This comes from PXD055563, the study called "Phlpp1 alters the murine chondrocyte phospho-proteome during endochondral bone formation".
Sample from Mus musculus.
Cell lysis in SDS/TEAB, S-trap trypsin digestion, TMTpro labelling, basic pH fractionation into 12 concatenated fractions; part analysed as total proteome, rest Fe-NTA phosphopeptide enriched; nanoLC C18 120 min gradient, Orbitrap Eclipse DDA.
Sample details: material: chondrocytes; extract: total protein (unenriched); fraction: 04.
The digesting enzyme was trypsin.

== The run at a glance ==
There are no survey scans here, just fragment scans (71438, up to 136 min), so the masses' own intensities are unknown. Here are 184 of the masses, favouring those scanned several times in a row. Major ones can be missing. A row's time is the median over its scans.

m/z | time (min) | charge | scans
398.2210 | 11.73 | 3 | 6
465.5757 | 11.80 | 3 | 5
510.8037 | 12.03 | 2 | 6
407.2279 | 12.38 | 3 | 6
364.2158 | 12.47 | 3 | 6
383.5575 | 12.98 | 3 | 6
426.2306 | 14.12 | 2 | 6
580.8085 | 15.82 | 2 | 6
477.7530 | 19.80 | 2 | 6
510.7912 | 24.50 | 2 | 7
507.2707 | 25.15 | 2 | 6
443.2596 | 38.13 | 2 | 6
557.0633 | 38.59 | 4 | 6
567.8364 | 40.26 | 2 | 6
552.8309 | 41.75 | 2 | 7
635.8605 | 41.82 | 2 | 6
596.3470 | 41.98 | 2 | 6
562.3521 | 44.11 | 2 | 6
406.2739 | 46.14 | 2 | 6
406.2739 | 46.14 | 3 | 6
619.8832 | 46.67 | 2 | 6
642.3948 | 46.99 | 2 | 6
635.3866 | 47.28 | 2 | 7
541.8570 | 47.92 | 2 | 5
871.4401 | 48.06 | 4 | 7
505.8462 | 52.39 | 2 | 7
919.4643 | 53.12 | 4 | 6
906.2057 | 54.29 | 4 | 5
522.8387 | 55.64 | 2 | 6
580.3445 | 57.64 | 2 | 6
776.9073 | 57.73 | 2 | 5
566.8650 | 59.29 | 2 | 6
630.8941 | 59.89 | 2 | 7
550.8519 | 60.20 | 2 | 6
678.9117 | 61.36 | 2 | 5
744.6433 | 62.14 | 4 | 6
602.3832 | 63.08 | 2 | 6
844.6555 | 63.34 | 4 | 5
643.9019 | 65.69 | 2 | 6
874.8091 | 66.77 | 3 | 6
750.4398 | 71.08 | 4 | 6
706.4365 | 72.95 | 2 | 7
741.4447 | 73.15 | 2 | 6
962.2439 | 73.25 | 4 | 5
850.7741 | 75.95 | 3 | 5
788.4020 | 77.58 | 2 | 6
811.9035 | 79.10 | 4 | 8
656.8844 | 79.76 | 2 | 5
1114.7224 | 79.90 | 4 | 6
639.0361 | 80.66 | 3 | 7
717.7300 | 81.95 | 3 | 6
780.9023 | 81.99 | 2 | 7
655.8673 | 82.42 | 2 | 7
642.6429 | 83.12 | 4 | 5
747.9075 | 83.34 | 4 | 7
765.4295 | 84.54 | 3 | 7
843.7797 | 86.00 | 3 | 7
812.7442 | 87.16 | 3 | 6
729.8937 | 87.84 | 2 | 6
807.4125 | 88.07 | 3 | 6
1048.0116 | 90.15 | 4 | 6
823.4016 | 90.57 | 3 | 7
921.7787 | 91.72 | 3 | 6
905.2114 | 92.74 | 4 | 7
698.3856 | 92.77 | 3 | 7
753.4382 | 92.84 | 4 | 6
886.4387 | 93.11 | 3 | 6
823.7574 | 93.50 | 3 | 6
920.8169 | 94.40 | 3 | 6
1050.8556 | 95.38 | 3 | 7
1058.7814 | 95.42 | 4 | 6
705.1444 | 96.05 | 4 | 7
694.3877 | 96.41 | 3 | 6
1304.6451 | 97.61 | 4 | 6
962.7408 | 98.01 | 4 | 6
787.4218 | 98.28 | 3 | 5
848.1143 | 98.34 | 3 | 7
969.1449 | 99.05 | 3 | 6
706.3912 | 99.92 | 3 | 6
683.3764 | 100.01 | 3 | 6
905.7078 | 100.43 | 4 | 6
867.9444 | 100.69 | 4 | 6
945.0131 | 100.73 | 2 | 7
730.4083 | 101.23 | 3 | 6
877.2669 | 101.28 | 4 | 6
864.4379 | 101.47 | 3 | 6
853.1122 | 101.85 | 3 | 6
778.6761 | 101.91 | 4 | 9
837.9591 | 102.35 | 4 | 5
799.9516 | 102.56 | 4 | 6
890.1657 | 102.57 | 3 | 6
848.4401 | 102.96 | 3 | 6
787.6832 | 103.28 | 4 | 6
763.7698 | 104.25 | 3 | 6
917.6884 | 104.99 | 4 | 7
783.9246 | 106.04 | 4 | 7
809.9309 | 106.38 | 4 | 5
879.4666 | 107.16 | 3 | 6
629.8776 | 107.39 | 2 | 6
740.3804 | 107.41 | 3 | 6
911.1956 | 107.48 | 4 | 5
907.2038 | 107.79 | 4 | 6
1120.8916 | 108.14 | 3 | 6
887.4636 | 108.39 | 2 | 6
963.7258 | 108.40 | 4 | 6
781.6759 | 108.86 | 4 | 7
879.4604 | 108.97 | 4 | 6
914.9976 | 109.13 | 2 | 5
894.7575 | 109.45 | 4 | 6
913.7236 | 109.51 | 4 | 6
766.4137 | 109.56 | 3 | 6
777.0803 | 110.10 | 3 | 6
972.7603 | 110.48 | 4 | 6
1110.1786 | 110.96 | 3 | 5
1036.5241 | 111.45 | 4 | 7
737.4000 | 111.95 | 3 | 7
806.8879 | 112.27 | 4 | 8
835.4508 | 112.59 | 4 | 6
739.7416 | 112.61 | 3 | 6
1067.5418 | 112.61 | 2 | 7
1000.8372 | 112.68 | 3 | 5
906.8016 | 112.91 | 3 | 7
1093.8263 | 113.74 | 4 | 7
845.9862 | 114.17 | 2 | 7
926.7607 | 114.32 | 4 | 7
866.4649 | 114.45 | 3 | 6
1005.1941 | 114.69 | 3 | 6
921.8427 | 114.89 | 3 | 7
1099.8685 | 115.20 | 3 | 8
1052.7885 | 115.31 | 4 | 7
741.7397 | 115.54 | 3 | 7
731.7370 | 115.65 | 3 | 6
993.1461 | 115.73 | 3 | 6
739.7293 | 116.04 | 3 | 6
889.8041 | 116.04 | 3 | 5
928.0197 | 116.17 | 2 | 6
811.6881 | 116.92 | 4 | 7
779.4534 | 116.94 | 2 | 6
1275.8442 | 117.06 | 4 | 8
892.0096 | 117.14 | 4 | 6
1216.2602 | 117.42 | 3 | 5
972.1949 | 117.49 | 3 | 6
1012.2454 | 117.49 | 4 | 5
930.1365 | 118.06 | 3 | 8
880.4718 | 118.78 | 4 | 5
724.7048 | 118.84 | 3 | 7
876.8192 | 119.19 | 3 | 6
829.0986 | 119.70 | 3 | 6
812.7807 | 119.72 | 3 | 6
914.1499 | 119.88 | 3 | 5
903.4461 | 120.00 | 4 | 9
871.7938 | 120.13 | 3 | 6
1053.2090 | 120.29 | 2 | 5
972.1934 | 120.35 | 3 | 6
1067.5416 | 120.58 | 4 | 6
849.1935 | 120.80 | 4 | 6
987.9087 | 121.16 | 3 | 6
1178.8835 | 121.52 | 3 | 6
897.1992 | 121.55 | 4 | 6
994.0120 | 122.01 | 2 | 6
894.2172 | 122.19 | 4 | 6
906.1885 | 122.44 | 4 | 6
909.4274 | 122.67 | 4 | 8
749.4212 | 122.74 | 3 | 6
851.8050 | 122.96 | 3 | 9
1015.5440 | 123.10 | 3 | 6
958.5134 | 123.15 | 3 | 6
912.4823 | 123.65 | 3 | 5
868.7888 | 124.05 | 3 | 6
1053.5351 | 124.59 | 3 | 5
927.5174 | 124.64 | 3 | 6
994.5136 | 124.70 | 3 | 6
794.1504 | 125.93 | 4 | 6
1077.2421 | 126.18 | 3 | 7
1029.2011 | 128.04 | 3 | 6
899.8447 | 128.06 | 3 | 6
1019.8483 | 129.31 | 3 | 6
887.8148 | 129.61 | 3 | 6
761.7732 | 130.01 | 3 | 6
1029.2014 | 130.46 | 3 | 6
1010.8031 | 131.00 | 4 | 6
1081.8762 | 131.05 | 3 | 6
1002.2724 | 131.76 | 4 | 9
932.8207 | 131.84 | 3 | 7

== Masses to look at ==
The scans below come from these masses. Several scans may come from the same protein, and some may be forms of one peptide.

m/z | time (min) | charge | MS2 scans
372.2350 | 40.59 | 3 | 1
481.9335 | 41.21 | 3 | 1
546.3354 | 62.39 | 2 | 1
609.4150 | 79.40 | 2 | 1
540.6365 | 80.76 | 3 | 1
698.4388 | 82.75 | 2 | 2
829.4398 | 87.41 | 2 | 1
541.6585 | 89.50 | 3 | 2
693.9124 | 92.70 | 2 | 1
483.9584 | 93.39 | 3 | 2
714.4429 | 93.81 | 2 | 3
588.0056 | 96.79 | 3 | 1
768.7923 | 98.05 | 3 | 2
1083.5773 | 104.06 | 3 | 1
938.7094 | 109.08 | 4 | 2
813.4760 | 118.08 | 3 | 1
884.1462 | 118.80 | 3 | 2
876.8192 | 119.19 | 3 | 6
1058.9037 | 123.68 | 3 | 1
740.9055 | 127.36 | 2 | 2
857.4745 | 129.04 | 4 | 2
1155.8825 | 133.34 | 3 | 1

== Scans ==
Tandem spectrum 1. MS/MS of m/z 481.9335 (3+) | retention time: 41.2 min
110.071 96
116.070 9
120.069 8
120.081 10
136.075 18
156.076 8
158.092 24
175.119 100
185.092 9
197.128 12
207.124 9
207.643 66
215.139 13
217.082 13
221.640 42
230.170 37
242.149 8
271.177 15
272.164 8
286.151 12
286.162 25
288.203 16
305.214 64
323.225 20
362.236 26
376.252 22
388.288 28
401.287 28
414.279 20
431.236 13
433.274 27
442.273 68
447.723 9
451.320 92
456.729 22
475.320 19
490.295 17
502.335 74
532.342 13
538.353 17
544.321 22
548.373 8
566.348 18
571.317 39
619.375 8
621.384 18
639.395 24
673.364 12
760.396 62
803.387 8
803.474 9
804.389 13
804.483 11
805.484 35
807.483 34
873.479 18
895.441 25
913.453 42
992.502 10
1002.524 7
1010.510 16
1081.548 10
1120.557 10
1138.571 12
Proposed sequence: [+304.2071]-HEISELQQR (near certain)
Assignments: H immonium 110.07 | y1-NH3 158.09 | y1 175.12 | b1++ 221.64 | y2-NH3 286.15 | b2++ 286.16 | tag ion 305.21 | a1 414.28 | y3 431.24 | b1 442.27 | y4 544.32 | b2 571.32 | y5 673.36 | y6 760.40 | y7 873.48 | y8 1002.52

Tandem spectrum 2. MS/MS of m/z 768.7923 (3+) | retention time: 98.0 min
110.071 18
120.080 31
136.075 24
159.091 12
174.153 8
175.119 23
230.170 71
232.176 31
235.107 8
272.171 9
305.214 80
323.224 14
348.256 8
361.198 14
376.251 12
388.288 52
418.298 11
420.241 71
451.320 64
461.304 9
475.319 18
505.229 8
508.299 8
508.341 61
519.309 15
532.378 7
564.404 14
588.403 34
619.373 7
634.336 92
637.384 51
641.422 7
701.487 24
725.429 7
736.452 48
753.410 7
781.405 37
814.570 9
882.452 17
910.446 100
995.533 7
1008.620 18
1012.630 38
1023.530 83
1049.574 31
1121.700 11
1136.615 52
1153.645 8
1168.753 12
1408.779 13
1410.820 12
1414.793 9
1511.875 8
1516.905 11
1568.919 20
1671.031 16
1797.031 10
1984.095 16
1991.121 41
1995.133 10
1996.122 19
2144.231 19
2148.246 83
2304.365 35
Proposed sequence: [+304.2071]-DVDFELIK[+304.2071]VEGK[+304.2071] (near certain)
Assignments: F immonium 120.08 | tag ion 305.21 | b1 420.24 | y1 451.32 | internal-DFEL 505.23 | y2 508.34 | b2 519.31 | internal-K[+304.2071]V 532.38 | y3-H2O 619.37 | b3 634.34 | y3 637.38 | y6++ 641.42 | y4 736.45 | a4 753.41 | b4 781.41 | a5 882.45 | b5 910.45 | a6 995.53 | b6 1023.53 | b7 1136.62 | y5 1168.75 | b8 1568.92 | y9 1671.03 | b10 1797.03 | prec 2304.37

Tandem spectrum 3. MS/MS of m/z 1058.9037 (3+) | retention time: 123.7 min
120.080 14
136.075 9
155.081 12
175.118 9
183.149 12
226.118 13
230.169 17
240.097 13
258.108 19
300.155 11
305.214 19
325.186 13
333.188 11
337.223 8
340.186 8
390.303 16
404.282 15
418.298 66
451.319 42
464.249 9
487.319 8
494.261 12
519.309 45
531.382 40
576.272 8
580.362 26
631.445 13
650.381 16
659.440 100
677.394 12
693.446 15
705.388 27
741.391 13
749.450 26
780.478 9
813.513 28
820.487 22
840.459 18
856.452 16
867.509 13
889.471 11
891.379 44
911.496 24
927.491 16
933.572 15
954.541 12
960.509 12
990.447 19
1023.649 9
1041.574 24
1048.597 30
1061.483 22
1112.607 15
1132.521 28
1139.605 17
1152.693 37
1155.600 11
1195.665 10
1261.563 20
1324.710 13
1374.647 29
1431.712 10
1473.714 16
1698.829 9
Proposed sequence: [+304.2071]-LLQPGPLEPLGGPGAVLEAAVGEENEGTR (near certain)
Assignments: internal-PG 155.08 | y1 175.12 | internal-QP 226.12 | tag ion 305.21 | internal-PLGG 325.19 | y3 333.19 | internal-PLE 340.19 | a1 390.30 | b1 418.30 | internal-PGPLE 494.26 | b2 531.38 | y5 576.27 | a3 631.45 | b3 659.44 | b5 813.51 | y8 891.38 | y9 990.45 | b7 1023.65 | y10 1061.48 | y11 1132.52 | b8 1152.69 | y12 1261.56 | y13 1374.65 | y14 1473.71 | y17 1698.83
Apparently also in the isolation window: [+304.2071]-LC[+57.0215]YVALDFEQEM[+15.9949]ATAASSSSLEK[+304.2071], charge 3, m/z 1058.87; its peaks: y1 451.32 | y2 580.36 | y3 693.45 | b3 741.39 | y4 780.48 | b4 840.46 | y5 867.51 | b5 911.50 | y6 954.54 | y7 1041.57 | y8 1112.61 | b7 1139.61

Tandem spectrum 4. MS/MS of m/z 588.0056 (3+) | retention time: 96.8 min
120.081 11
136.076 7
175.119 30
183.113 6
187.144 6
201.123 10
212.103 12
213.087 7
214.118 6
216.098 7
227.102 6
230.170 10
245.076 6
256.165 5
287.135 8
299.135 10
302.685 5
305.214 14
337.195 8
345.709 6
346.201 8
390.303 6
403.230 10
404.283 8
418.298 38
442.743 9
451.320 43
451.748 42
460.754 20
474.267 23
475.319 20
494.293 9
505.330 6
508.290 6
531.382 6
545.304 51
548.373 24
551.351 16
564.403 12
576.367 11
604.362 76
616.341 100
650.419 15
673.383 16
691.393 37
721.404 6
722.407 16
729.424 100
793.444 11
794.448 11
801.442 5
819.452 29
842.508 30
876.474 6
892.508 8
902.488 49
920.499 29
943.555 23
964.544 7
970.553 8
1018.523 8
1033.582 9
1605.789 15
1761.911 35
Proposed sequence: [+304.2071]-LGESQTLLAAAVER (near certain)
Assignments: y1 175.12 | internal-AAA 214.12 | internal-SQ 216.10 | internal-LAA 256.17 | y2-NH3 287.14 | tag ion 305.21 | a1 390.30 | y3 403.23 | b1 418.30 | y4 474.27 | b2 475.32 | y5 545.30 | a3 576.37 | b3 604.36 | y6 616.34 | b4-H2O 673.38 | b4 691.39 | y7 729.42 | b5-H2O 801.44 | b5 819.45 | y8 842.51 | a6 892.51 | b6-H2O 902.49 | b6 920.50 | y9 943.56 | b7 1033.58

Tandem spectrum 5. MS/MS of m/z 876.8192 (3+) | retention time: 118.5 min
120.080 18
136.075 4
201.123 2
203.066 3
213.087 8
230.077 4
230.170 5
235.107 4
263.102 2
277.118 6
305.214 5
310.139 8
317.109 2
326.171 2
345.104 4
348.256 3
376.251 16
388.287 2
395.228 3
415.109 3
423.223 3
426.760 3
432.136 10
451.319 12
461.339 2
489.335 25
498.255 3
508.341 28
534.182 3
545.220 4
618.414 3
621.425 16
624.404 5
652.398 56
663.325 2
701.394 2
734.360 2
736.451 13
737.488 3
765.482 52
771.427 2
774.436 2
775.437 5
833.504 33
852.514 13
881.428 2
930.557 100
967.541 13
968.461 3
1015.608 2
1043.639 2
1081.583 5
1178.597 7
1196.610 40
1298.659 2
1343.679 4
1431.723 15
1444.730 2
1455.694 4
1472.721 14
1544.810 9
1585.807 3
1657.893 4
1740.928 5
Proposed sequence: [+304.2071]-ALYLSDNDFEILPPDIGK[+304.2071] (near certain)
Assignments: F immonium 120.08 | Y immonium 136.08 | internal-LS 201.12 | internal-SD 203.07 | internal-PD 213.09 | internal-DN 230.08 | internal-DF-CO 235.11 | internal-DF 263.10 | internal-FE 277.12 | tag ion 305.21 | internal-PPD 310.14 | internal-SDN 317.11 | internal-PDI 326.17 | internal-DND 345.10 | a1 348.26 | b1 376.25 | internal-LPPD 423.22 | internal-SDND 432.14 | y1 451.32 | a2 461.34 | b2 489.34 | y2 508.34 | y3 621.43 | a3 624.40 | b3 652.40 | y4 736.45 | a4 737.49 | b4 765.48 | y11++ 774.44 | y5 833.50 | b5 852.51 | y6 930.56 | b6 967.54 | y7 1043.64 | b7 1081.58 | b8-H2O 1178.60 | b8 1196.61 | b9 1343.68 | a10 1444.73 | b10-NH3 1455.69 | b10 1472.72 | b11 1585.81

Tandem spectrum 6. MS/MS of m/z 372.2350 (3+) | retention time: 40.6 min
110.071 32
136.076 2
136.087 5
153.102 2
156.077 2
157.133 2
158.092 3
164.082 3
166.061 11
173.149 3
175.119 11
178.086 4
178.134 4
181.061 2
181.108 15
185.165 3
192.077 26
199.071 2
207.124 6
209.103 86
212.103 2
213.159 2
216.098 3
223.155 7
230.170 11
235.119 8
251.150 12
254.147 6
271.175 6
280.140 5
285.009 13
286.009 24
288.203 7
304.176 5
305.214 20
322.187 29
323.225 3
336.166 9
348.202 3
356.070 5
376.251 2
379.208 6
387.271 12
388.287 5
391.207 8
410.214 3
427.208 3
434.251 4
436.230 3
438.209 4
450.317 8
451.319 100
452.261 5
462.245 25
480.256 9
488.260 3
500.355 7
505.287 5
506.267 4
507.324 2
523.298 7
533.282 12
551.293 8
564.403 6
Proposed sequence: AHLGTALK[+304.2071] (near certain)
Assignments: H immonium 110.07 | a2 181.11 | b2 209.10 | internal-HL-CO 223.16 | internal-HL 251.15 | b3-H2O 304.18 | tag ion 305.21 | b3 322.19 | b4 379.21 | y1 451.32 | a5 452.26 | b5-H2O 462.25 | b5 480.26 | a6 523.30 | b6-H2O 533.28 | b6 551.29 | y2 564.40

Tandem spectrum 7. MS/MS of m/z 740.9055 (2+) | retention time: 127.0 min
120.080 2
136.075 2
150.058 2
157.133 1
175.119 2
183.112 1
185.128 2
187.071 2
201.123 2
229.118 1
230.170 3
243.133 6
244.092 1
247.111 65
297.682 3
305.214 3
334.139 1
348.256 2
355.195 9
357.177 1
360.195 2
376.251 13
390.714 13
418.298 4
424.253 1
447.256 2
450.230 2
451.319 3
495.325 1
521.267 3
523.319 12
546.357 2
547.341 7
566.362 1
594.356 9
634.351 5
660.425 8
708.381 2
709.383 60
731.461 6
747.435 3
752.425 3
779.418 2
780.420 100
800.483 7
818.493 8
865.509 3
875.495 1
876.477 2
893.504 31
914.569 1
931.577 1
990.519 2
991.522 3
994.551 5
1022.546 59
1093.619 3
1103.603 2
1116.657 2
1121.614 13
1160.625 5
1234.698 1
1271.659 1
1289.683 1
Proposed sequence: [+304.2071]-AFADALEVIPM (near certain)
Assignments: F immonium 120.08 | y1 150.06 | internal-AL-CO 157.13 | internal-AL 185.13 | internal-AD 187.07 | internal-EV-CO 201.12 | internal-EV 229.12 | internal-LE 243.13 | y2 247.11 | tag ion 305.21 | internal-FAD 334.14 | a1 348.26 | y3 360.20 | b1 376.25 | a2 495.33 | b2 523.32 | a3 566.36 | b3 594.36 | b4 709.38 | a5 752.43 | b5 780.42 | a6 865.51 | b6-H2O 875.50 | b6 893.50 | a7 994.55 | b7 1022.55 | a8 1093.62 | b8-H2O 1103.60 | b8 1121.61 | b9 1234.70

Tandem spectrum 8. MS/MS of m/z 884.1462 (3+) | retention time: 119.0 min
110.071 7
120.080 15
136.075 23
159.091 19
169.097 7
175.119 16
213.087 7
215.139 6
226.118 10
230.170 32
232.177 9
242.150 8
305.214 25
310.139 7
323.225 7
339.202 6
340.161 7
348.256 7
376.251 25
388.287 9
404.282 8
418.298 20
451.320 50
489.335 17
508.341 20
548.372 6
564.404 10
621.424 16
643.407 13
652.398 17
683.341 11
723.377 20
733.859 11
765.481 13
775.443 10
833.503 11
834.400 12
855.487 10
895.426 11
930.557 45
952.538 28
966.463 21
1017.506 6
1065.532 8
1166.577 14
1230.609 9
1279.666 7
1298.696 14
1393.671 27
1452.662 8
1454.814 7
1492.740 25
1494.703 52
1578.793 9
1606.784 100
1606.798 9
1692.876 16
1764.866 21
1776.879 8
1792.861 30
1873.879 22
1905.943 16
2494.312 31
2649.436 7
Against scan 5, this peptide measures about 21.98 Da heavier. Shared peaks include that scan's b2, b3, b4, y1, y2, y3, y5 and y6. Shifted by that mass: that scan's b10 to 1494.70.
Proposed sequence: [+304.2071]-ALYLSDNDFEILPPDIGK[+304.2071] + a sodium ion in place of a proton (+21.982 Da) (site open) (very likely)
Assignments: F immonium 120.08 | Y immonium 136.08 | tag ion 305.21 | internal-PPD 310.14 | a1 348.26 | b1 376.25 | y1 451.32 | b2 489.34 | y2 508.34 | y3 621.42 | b3 652.40 | b4 765.48 | y5 833.50 | y6 930.56 | b10 1494.70

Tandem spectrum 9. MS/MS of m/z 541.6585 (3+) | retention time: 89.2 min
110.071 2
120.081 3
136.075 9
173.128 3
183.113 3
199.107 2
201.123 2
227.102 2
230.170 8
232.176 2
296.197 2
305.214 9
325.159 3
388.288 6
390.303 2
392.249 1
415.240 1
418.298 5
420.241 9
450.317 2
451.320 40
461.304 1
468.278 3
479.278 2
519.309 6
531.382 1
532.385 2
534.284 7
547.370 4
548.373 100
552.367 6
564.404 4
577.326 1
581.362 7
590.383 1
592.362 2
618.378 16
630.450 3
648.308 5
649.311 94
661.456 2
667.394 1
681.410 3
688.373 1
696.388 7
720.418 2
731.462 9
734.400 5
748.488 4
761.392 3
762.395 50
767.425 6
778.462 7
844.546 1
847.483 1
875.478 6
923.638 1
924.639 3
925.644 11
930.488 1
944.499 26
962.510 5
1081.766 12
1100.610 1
Proposed sequence: [+304.2071]-DNDLISLPK[+304.2071] (near certain)
Assignments: internal-IS-CO 173.13 | internal-IS-H2O 183.11 | internal-IS 201.12 | tag ion 305.21 | a1 392.25 | b1 420.24 | y1 451.32 | b2 534.28 | y2 548.37 | b3 649.31 | y3 661.46 | y4-NH3 731.46 | a4 734.40 | y4 748.49 | b4 762.40 | y5-NH3 844.55 | a5 847.48 | b5 875.48 | b6-H2O 944.50 | b6 962.51

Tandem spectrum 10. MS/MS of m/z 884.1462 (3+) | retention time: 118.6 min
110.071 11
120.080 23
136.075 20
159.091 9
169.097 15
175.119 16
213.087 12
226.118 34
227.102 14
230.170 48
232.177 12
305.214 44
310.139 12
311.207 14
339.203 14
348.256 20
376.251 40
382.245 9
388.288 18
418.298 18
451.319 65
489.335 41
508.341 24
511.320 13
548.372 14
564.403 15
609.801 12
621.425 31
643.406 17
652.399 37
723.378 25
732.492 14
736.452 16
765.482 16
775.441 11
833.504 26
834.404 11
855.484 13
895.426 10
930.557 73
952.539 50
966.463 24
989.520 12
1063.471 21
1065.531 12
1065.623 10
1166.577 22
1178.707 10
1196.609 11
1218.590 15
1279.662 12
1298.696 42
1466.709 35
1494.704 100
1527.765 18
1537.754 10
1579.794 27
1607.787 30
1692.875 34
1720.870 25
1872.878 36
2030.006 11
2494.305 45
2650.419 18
Proposed sequence: not identified

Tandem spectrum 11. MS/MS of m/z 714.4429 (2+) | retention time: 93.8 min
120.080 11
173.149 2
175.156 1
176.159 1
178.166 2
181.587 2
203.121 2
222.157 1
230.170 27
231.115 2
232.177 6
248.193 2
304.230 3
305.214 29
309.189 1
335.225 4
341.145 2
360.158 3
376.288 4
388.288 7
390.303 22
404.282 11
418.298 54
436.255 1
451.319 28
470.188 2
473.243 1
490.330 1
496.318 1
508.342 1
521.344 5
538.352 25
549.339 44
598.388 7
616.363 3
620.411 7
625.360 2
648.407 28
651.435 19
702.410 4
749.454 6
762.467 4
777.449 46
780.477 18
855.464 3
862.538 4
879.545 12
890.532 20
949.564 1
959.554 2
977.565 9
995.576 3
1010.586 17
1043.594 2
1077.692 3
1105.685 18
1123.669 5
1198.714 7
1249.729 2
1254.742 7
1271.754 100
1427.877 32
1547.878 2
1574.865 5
Proposed sequence: [+304.2071]-LMVELSK[+304.2071] (near certain)
Assignments: internal-MV-CO 203.12 | internal-MV 231.12 | tag ion 305.21 | internal-MVE 360.16 | a1 390.30 | b1 418.30 | y1 451.32 | internal-MVEL 473.24 | a2 521.34 | y2 538.35 | b2 549.34 | a3 620.41 | b3 648.41 | y3 651.44 | a4 749.45 | y4-H2O 762.47 | b4 777.45 | y4 780.48 | a5 862.54 | y5 879.55 | b5 890.53 | a6 949.56 | b6-H2O 959.55 | b6 977.57 | y6 1010.59 | prec 1427.88

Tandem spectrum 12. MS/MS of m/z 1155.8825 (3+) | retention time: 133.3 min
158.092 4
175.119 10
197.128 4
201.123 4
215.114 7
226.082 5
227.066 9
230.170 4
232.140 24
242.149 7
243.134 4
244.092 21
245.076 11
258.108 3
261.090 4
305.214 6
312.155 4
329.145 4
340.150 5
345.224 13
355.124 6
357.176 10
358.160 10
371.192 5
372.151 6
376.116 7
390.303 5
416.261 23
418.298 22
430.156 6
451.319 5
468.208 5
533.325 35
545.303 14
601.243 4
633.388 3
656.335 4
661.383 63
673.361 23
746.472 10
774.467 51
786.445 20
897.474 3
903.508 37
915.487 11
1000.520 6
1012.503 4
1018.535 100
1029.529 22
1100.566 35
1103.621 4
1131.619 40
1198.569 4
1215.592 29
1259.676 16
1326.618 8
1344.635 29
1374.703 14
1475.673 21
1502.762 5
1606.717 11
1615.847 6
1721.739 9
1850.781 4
Proposed sequence: [+304.2071]-IDQIEDLQDQLEDMMEDANEIQEALGR (near certain)
Assignments: y1-NH3 158.09 | y1 175.12 | y2-NH3 215.11 | internal-ED-H2O 227.07 | y2 232.14 | internal-QI 242.15 | internal-IE 243.13 | internal-DQ 244.09 | internal-ED 245.08 | internal-QE 258.11 | internal-ME 261.09 | tag ion 305.21 | internal-QEA 329.15 | internal-IED-H2O 340.15 | y3 345.22 | internal-DQI 357.18 | internal-IED 358.16 | internal-QIE 371.19 | internal-QDQ 372.15 | internal-EDM 376.12 | a1 390.30 | y4 416.26 | b1 418.30 | internal-EDAN 430.16 | b2 533.33 | y5 545.30 | a3 633.39 | y6-NH3 656.34 | b3 661.38 | y6 673.36 | a4 746.47 | b4 774.47 | y7 786.45 | y8-H2O 897.47 | b5 903.51 | y8 915.49 | b6-H2O 1000.52 | y9-NH3 1012.50 | b6 1018.54 | y9 1029.53 | y10 1100.57 | a7 1103.62 | b7 1131.62 | y11-NH3 1198.57 | y11 1215.59 | b8 1259.68 | y12-H2O 1326.62 | y12 1344.64 | b9 1374.70 | y13 1475.67 | b10 1502.76 | y14 1606.72 | b11 1615.85 | y15 1721.74 | y16 1850.78

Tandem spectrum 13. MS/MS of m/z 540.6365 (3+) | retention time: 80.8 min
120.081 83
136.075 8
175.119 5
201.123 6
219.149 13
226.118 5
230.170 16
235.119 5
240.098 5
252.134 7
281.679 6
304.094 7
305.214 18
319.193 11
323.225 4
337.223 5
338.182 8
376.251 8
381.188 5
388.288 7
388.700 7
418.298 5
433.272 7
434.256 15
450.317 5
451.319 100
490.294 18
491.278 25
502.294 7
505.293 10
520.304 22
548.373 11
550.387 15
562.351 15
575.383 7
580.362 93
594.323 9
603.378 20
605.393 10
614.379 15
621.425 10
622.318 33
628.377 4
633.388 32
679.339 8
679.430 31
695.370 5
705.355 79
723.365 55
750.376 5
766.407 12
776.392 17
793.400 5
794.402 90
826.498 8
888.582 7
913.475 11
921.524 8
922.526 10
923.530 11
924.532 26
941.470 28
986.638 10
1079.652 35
Proposed sequence: [+304.2071]-EGMTAFVEK[+304.2071] (near certain)
Assignments: F immonium 120.08 | y2-H2O++ 281.68 | tag ion 305.21 | b1 434.26 | y1 451.32 | b2 491.28 | y2-H2O 562.35 | y2 580.36 | a3 594.32 | b3 622.32 | y3 679.43 | a4 695.37 | b4-H2O 705.36 | b4 723.37 | a5 766.41 | b5-H2O 776.39 | b5 794.40 | y4 826.50 | a6 913.48 | b6 941.47

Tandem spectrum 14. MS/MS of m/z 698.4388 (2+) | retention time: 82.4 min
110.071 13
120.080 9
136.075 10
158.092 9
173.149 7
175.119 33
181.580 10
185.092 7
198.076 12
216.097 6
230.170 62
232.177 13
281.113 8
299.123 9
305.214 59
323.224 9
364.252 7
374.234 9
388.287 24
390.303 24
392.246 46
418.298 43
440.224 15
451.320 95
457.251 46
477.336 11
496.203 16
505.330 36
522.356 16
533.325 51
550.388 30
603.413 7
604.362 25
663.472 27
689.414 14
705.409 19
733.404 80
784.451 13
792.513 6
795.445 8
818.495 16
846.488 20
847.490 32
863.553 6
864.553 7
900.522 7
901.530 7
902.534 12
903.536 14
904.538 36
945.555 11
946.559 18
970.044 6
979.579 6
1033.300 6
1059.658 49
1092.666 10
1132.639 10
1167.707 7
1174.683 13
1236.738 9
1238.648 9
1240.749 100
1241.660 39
Proposed sequence: [+304.2071]-LDAELVK[+304.2071] (near certain)
Assignments: tag ion 305.21 | a1 390.30 | b1 418.30 | y1 451.32 | a2 505.33 | b2 533.33 | y2 550.39 | b3 604.36 | y3 663.47 | a4 705.41 | b4 733.40 | y4 792.51 | a5 818.50 | b5 846.49 | y5 863.55 | b6 945.56

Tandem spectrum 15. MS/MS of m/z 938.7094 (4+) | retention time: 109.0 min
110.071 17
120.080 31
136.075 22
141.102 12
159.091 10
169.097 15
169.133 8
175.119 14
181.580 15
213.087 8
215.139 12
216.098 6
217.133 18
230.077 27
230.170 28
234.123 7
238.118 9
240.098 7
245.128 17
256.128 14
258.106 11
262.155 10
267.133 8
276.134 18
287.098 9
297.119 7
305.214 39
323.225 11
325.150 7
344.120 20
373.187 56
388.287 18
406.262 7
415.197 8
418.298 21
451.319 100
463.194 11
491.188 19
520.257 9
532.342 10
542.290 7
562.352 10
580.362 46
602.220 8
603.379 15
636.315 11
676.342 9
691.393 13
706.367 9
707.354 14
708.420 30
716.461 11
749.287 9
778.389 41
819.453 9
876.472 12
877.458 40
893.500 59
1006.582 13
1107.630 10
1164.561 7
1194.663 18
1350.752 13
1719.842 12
Proposed sequence: NDNFQFGSSSGLTNPASSAPFQFGVSTLGQQEK[+304.2071] (very likely)
Assignments: F immonium 120.08 | b2 230.08 | internal-PAS-H2O 238.12 | internal-PAS 256.13 | tag ion 305.21 | b3 344.12 | internal-PFQ 373.19 | y1 451.32 | a4 463.19 | b4 491.19 | internal-PFQF 520.26 | y2-H2O 562.35 | y2 580.36 | b5-NH3 602.22 | internal-PFQFGV 676.34 | y3-NH3 691.39 | y3 708.42 | b6-NH3 749.29 | y4-NH3 819.45 | y5-NH3 876.47 | y5 893.50 | y6 1006.58 | y7 1107.63 | y8 1194.66 | y10 1350.75

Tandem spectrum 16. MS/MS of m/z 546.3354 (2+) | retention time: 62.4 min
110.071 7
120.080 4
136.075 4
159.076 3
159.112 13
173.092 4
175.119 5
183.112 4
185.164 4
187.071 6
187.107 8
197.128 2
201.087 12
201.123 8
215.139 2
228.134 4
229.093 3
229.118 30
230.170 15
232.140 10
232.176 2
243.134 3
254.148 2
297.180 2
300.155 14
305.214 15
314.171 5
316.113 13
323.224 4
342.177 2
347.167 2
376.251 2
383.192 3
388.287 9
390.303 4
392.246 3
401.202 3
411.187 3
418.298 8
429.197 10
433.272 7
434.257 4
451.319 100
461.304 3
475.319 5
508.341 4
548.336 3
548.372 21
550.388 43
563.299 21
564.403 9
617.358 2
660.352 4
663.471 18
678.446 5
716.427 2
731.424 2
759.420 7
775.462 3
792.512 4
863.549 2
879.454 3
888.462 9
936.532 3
Relative to scan 14, this peptide measures about 304.21 Da lighter. Recurring here: that scan's y1, y2, y3, y4 and y5. Moved by the same mass: that scan's b2 to 229.12, b3 to 300.16, b4 to 429.20.
Proposed sequence: LDAELVK[+304.2071] (near certain)
Assignments: internal-DA-CO 159.08 | internal-AE-CO 173.09 | internal-DA 187.07 | internal-AE 201.09 | a2 201.12 | internal-EL-CO 215.14 | b2 229.12 | internal-EL 243.13 | b3 300.16 | tag ion 305.21 | internal-AEL 314.17 | internal-DAE 316.11 | a4 401.20 | b4-H2O 411.19 | b4 429.20 | y1 451.32 | y2 550.39 | y3 663.47 | y4 792.51 | y5 863.55

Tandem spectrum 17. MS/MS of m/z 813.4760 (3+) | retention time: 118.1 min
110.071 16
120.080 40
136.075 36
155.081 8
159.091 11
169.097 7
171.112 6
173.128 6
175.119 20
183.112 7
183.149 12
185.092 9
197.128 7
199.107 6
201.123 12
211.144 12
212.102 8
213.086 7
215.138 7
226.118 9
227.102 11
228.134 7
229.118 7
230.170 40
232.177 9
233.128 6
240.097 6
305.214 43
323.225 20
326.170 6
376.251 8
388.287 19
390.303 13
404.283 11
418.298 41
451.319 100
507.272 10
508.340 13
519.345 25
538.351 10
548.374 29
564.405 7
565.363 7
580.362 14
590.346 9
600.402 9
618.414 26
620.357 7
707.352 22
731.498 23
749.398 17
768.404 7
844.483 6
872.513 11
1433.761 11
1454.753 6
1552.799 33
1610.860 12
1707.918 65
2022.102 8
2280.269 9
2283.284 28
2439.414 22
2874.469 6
Proposed sequence: [+304.2071]-LTVLPPELGNLDLTGQK[+304.2071] with a sodium ion in place of a proton (+21.982 Da); the site is not settled (toss-up)
Assignments: tag ion 305.21 | a1 390.30 | b1 418.30 | y1 451.32 | b2 519.35 | b3-H2O 600.40 | b3 618.41 | b4 731.50 | y12 1610.86 | y13 1707.92

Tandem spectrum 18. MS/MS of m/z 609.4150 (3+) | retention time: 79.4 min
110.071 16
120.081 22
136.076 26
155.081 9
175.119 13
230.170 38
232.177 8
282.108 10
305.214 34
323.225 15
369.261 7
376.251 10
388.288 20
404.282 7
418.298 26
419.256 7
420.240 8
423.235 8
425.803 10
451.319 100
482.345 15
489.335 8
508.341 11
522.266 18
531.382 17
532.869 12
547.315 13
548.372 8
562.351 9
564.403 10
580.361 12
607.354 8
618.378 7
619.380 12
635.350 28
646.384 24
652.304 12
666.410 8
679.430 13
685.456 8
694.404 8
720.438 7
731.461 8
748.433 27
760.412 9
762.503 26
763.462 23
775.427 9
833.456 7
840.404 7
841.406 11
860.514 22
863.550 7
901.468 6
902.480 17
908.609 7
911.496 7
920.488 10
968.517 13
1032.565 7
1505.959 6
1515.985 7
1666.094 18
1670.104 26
Proposed sequence: [+304.2071]-K[+304.2071]ILTPTLK[+304.2071] (near certain)
Assignments: tag ion 305.21 | b1++ 369.26 | b2++ 425.80 | y1 451.32 | b3++ 482.35 | b4++ 532.87 | y2 564.40 | y4 762.50 | y5 863.55
Apparently also in the isolation window: [+304.2071]-GC[+57.0215]LLYGPPGTGK[+304.2071], charge 3, m/z 610.01; its peaks: y2 508.34 | b2 522.27 | b3 635.35 | y4 666.41 | b4 748.43 | y5 763.46 | y6 860.51 | b5 911.50 | b6 968.52

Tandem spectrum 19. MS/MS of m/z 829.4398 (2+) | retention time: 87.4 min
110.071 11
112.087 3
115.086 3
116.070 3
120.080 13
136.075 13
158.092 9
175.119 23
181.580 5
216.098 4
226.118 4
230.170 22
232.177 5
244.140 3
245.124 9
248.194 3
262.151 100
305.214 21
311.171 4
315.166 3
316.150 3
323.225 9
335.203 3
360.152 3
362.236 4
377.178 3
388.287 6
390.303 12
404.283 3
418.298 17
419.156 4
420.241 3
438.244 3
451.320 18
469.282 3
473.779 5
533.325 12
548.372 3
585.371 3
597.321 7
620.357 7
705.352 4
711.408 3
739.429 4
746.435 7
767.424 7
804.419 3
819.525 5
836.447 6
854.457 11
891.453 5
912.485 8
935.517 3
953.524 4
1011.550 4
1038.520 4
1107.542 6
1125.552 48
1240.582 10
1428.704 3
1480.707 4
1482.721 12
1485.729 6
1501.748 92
Proposed sequence: [+304.2071]-IDSFSVQSLDSR (near certain)
Assignments: R-NH3 immonium 112.09 | F immonium 120.08 | y1-NH3 158.09 | y1 175.12 | internal-QS 216.10 | y2-H2O 244.14 | y2-NH3 245.12 | y2 262.15 | tag ion 305.21 | internal-SVQ 315.17 | internal-SLD 316.15 | y3-NH3 360.15 | y3 377.18 | a1 390.30 | b1 418.30 | b2 533.33 | b3 620.36 | y6 705.35 | a4 739.43 | b4 767.42 | y7 804.42 | b5-H2O 836.45 | b5 854.46 | y8 891.45 | b6-H2O 935.52 | b6 953.52 | y9 1038.52 | y10-H2O 1107.54 | y10 1125.55 | y11 1240.58

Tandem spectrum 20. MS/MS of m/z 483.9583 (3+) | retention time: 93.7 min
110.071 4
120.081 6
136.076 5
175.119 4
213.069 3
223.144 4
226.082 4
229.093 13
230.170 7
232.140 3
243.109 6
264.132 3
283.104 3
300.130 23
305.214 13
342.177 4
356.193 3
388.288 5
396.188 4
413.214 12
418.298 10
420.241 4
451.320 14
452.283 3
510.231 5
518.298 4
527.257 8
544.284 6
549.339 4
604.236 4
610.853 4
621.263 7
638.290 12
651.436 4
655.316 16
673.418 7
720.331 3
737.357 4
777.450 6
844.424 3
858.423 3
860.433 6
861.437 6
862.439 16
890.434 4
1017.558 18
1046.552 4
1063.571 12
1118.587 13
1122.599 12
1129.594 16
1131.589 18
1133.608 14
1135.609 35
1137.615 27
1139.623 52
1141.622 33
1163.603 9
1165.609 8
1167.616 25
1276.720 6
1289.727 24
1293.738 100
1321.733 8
Proposed sequence: [+304.2071]-LMVELSK[+304.2071], carrying a sodium ion in place of a proton (+21.982 Da) at an undetermined site (long shot)
Assignments: tag ion 305.21 | b1 418.30 | y1 451.32 | b2 549.34 | y3 651.44

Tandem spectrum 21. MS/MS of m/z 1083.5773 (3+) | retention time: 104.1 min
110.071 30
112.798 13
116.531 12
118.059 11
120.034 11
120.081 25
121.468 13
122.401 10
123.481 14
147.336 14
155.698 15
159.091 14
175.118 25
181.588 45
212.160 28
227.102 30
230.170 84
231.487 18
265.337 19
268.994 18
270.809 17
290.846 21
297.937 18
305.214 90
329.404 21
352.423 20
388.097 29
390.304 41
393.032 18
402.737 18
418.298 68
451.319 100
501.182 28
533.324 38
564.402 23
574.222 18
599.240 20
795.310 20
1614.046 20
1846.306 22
Proposed sequence: none found

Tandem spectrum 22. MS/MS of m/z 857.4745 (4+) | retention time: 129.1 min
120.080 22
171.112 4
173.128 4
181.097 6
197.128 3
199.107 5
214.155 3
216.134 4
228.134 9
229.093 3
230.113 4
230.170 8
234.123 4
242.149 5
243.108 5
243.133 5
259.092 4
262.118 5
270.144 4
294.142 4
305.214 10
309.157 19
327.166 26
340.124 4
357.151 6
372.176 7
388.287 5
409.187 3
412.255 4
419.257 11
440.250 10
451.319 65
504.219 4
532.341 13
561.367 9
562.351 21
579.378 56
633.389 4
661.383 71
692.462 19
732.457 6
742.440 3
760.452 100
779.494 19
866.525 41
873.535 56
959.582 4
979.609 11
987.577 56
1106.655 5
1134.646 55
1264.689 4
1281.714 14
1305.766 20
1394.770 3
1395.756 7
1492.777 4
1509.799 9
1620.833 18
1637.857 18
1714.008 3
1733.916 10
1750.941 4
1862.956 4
Proposed sequence: [+304.2071]-NLEVLNFFNNQIEELPTQISSLQK[+304.2071] (near certain)
Assignments: F immonium 120.08 | internal-PT-CO 171.11 | internal-PT-H2O 181.10 | internal-PT 199.11 | internal-QI-CO 214.16 | internal-LN 228.13 | internal-NN 229.09 | internal-TQ 230.11 | internal-NF-CO 234.12 | internal-QI 242.15 | internal-NQ 243.11 | internal-LE 243.13 | internal-EE 259.09 | internal-NF 262.12 | tag ion 305.21 | internal-PTQ-H2O 309.16 | internal-PTQ 327.17 | internal-NNQ 357.15 | internal-IEE 372.18 | internal-NFF 409.19 | b1 419.26 | internal-LPTQ 440.25 | y1 451.32 | internal-FNNQ 504.22 | b2 532.34 | y2-H2O 561.37 | y2-NH3 562.35 | y2 579.38 | a3 633.39 | b3 661.38 | y3 692.46 | a4 732.46 | b4-H2O 742.44 | b4 760.45 | y4 779.49 | y5 866.53 | b5 873.54 | a6 959.58 | y6 979.61 | b6 987.58 | a7 1106.66 | b7 1134.65 | b8-NH3 1264.69 | b8 1281.71 | y9 1305.77 | b9 1395.76 | b10-NH3 1492.78 | b10 1509.80 | b11-NH3 1620.83 | b11 1637.86 | b12-NH3 1733.92 | b12 1750.94 | b13-NH3 1862.96

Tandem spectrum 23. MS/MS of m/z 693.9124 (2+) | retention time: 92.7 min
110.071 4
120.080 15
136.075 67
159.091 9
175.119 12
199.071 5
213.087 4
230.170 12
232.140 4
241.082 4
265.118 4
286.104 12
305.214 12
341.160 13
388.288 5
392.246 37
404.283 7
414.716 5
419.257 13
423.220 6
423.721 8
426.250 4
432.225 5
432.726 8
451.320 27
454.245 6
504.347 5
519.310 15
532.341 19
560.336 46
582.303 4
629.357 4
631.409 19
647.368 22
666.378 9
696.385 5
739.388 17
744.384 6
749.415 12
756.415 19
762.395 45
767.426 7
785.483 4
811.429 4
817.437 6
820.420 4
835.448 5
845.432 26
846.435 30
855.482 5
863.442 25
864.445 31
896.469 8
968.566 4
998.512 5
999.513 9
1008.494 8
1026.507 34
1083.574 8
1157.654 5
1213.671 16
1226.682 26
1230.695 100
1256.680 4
Proposed sequence: [+304.2071]-NIVPGWLQR (very likely)
Assignments: W immonium 159.09 | y1 175.12 | tag ion 305.21 | b1 419.26 | a2 504.35 | b2 532.34 | b3 631.41 | y6-NH3 739.39 | y6 756.42 | b5 785.48 | y7 855.48 | y8 968.57

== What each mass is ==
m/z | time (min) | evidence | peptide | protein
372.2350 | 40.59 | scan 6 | AHLGTALK[+304.2071] | Rps23
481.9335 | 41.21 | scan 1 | [+304.2071]-HEISELQQR | Tmf1
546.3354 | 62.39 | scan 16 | LDAELVK[+304.2071] | Chmp5
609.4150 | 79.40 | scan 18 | [+304.2071]-K[+304.2071]ILTPTLK[+304.2071] | Eefsec
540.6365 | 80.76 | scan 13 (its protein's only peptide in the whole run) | [+304.2071]-EGMTAFVEK[+304.2071] | Echs1 (rests on one peptide)
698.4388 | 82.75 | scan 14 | [+304.2071]-LDAELVK[+304.2071] | Chmp5
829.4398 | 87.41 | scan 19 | [+304.2071]-IDSFSVQSLDSR | Tmf1
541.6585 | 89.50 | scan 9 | [+304.2071]-DNDLISLPK[+304.2071] | Rsu1
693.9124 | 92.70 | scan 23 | [+304.2071]-NIVPGWLQR | Nup153
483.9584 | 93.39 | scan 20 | [+304.2071]-LMVELSK[+304.2071] + a sodium ion in place of a proton (+21.982 Da) (site open) (only a guess) | Cct5, if the peptide is right
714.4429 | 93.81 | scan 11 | [+304.2071]-LMVELSK[+304.2071] | Cct5
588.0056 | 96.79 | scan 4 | [+304.2071]-LGESQTLLAAAVER | Tmf1
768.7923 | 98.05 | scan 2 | [+304.2071]-DVDFELIK[+304.2071]VEGK[+304.2071] | Cct5
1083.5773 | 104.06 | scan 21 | unknown | -
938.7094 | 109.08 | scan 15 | NDNFQFGSSSGLTNPASSAPFQFGVSTLGQQEK[+304.2071] | Nup153
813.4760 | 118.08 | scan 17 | [+304.2071]-LTVLPPELGNLDLTGQK[+304.2071] and a sodium ion in place of a proton (+21.982 Da), position not fixed by the fragments (only a guess) | Rsu1, if the peptide is right
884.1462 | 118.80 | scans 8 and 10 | [+304.2071]-ALYLSDNDFEILPPDIGK[+304.2071] + a sodium ion in place of a proton (+21.982 Da) (site open) | Rsu1
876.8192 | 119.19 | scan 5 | [+304.2071]-ALYLSDNDFEILPPDIGK[+304.2071] | Rsu1
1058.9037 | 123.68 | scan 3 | [+304.2071]-LLQPGPLEPLGGPGAVLEAAVGEENEGTR | Snx4
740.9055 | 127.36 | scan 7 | [+304.2071]-AFADALEVIPM | Cct5
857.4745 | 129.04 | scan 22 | [+304.2071]-NLEVLNFFNNQIEELPTQISSLQK[+304.2071] | Rsu1
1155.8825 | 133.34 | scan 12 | [+304.2071]-IDQIEDLQDQLEDMMEDANEIQEALGR | Chmp5

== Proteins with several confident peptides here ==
- Scans 1, 4 and 19: 3 peptides of TATA element modulatory factor (Tmf1, B9EKI3). These scans cover residues 322-333, 739-747 and 798-811 of its 1091 residues.
- Scans 2, 7 and 11: 3 peptides of T-complex protein 1 subunit epsilon (Cct5, P80316). These scans cover residues 90-96, 203-214 and 450-460 of its 541 residues. Scan 20 may belong here too.
- Scans 5, 8, 9 and 22: 3 peptides of Ras suppressor protein 1 (Rsu1, Q01730). These scans cover residues 64-87, 138-155 and 166-174 of its 277 residues. Scan 17 may belong here too.
- Scans 12, 14 and 16: 2 peptides of Charged multivesicular body protein 5 (Chmp5, Q9D7S9). These scans cover residues 38-44 and 125-151 of its 219 residues.
- Scans 15 and 23: 2 peptides of Nuclear pore complex protein Nup153 (Nup153, E9Q3G8). These scans cover residues 50-58 and 967-999 of its 1462 residues.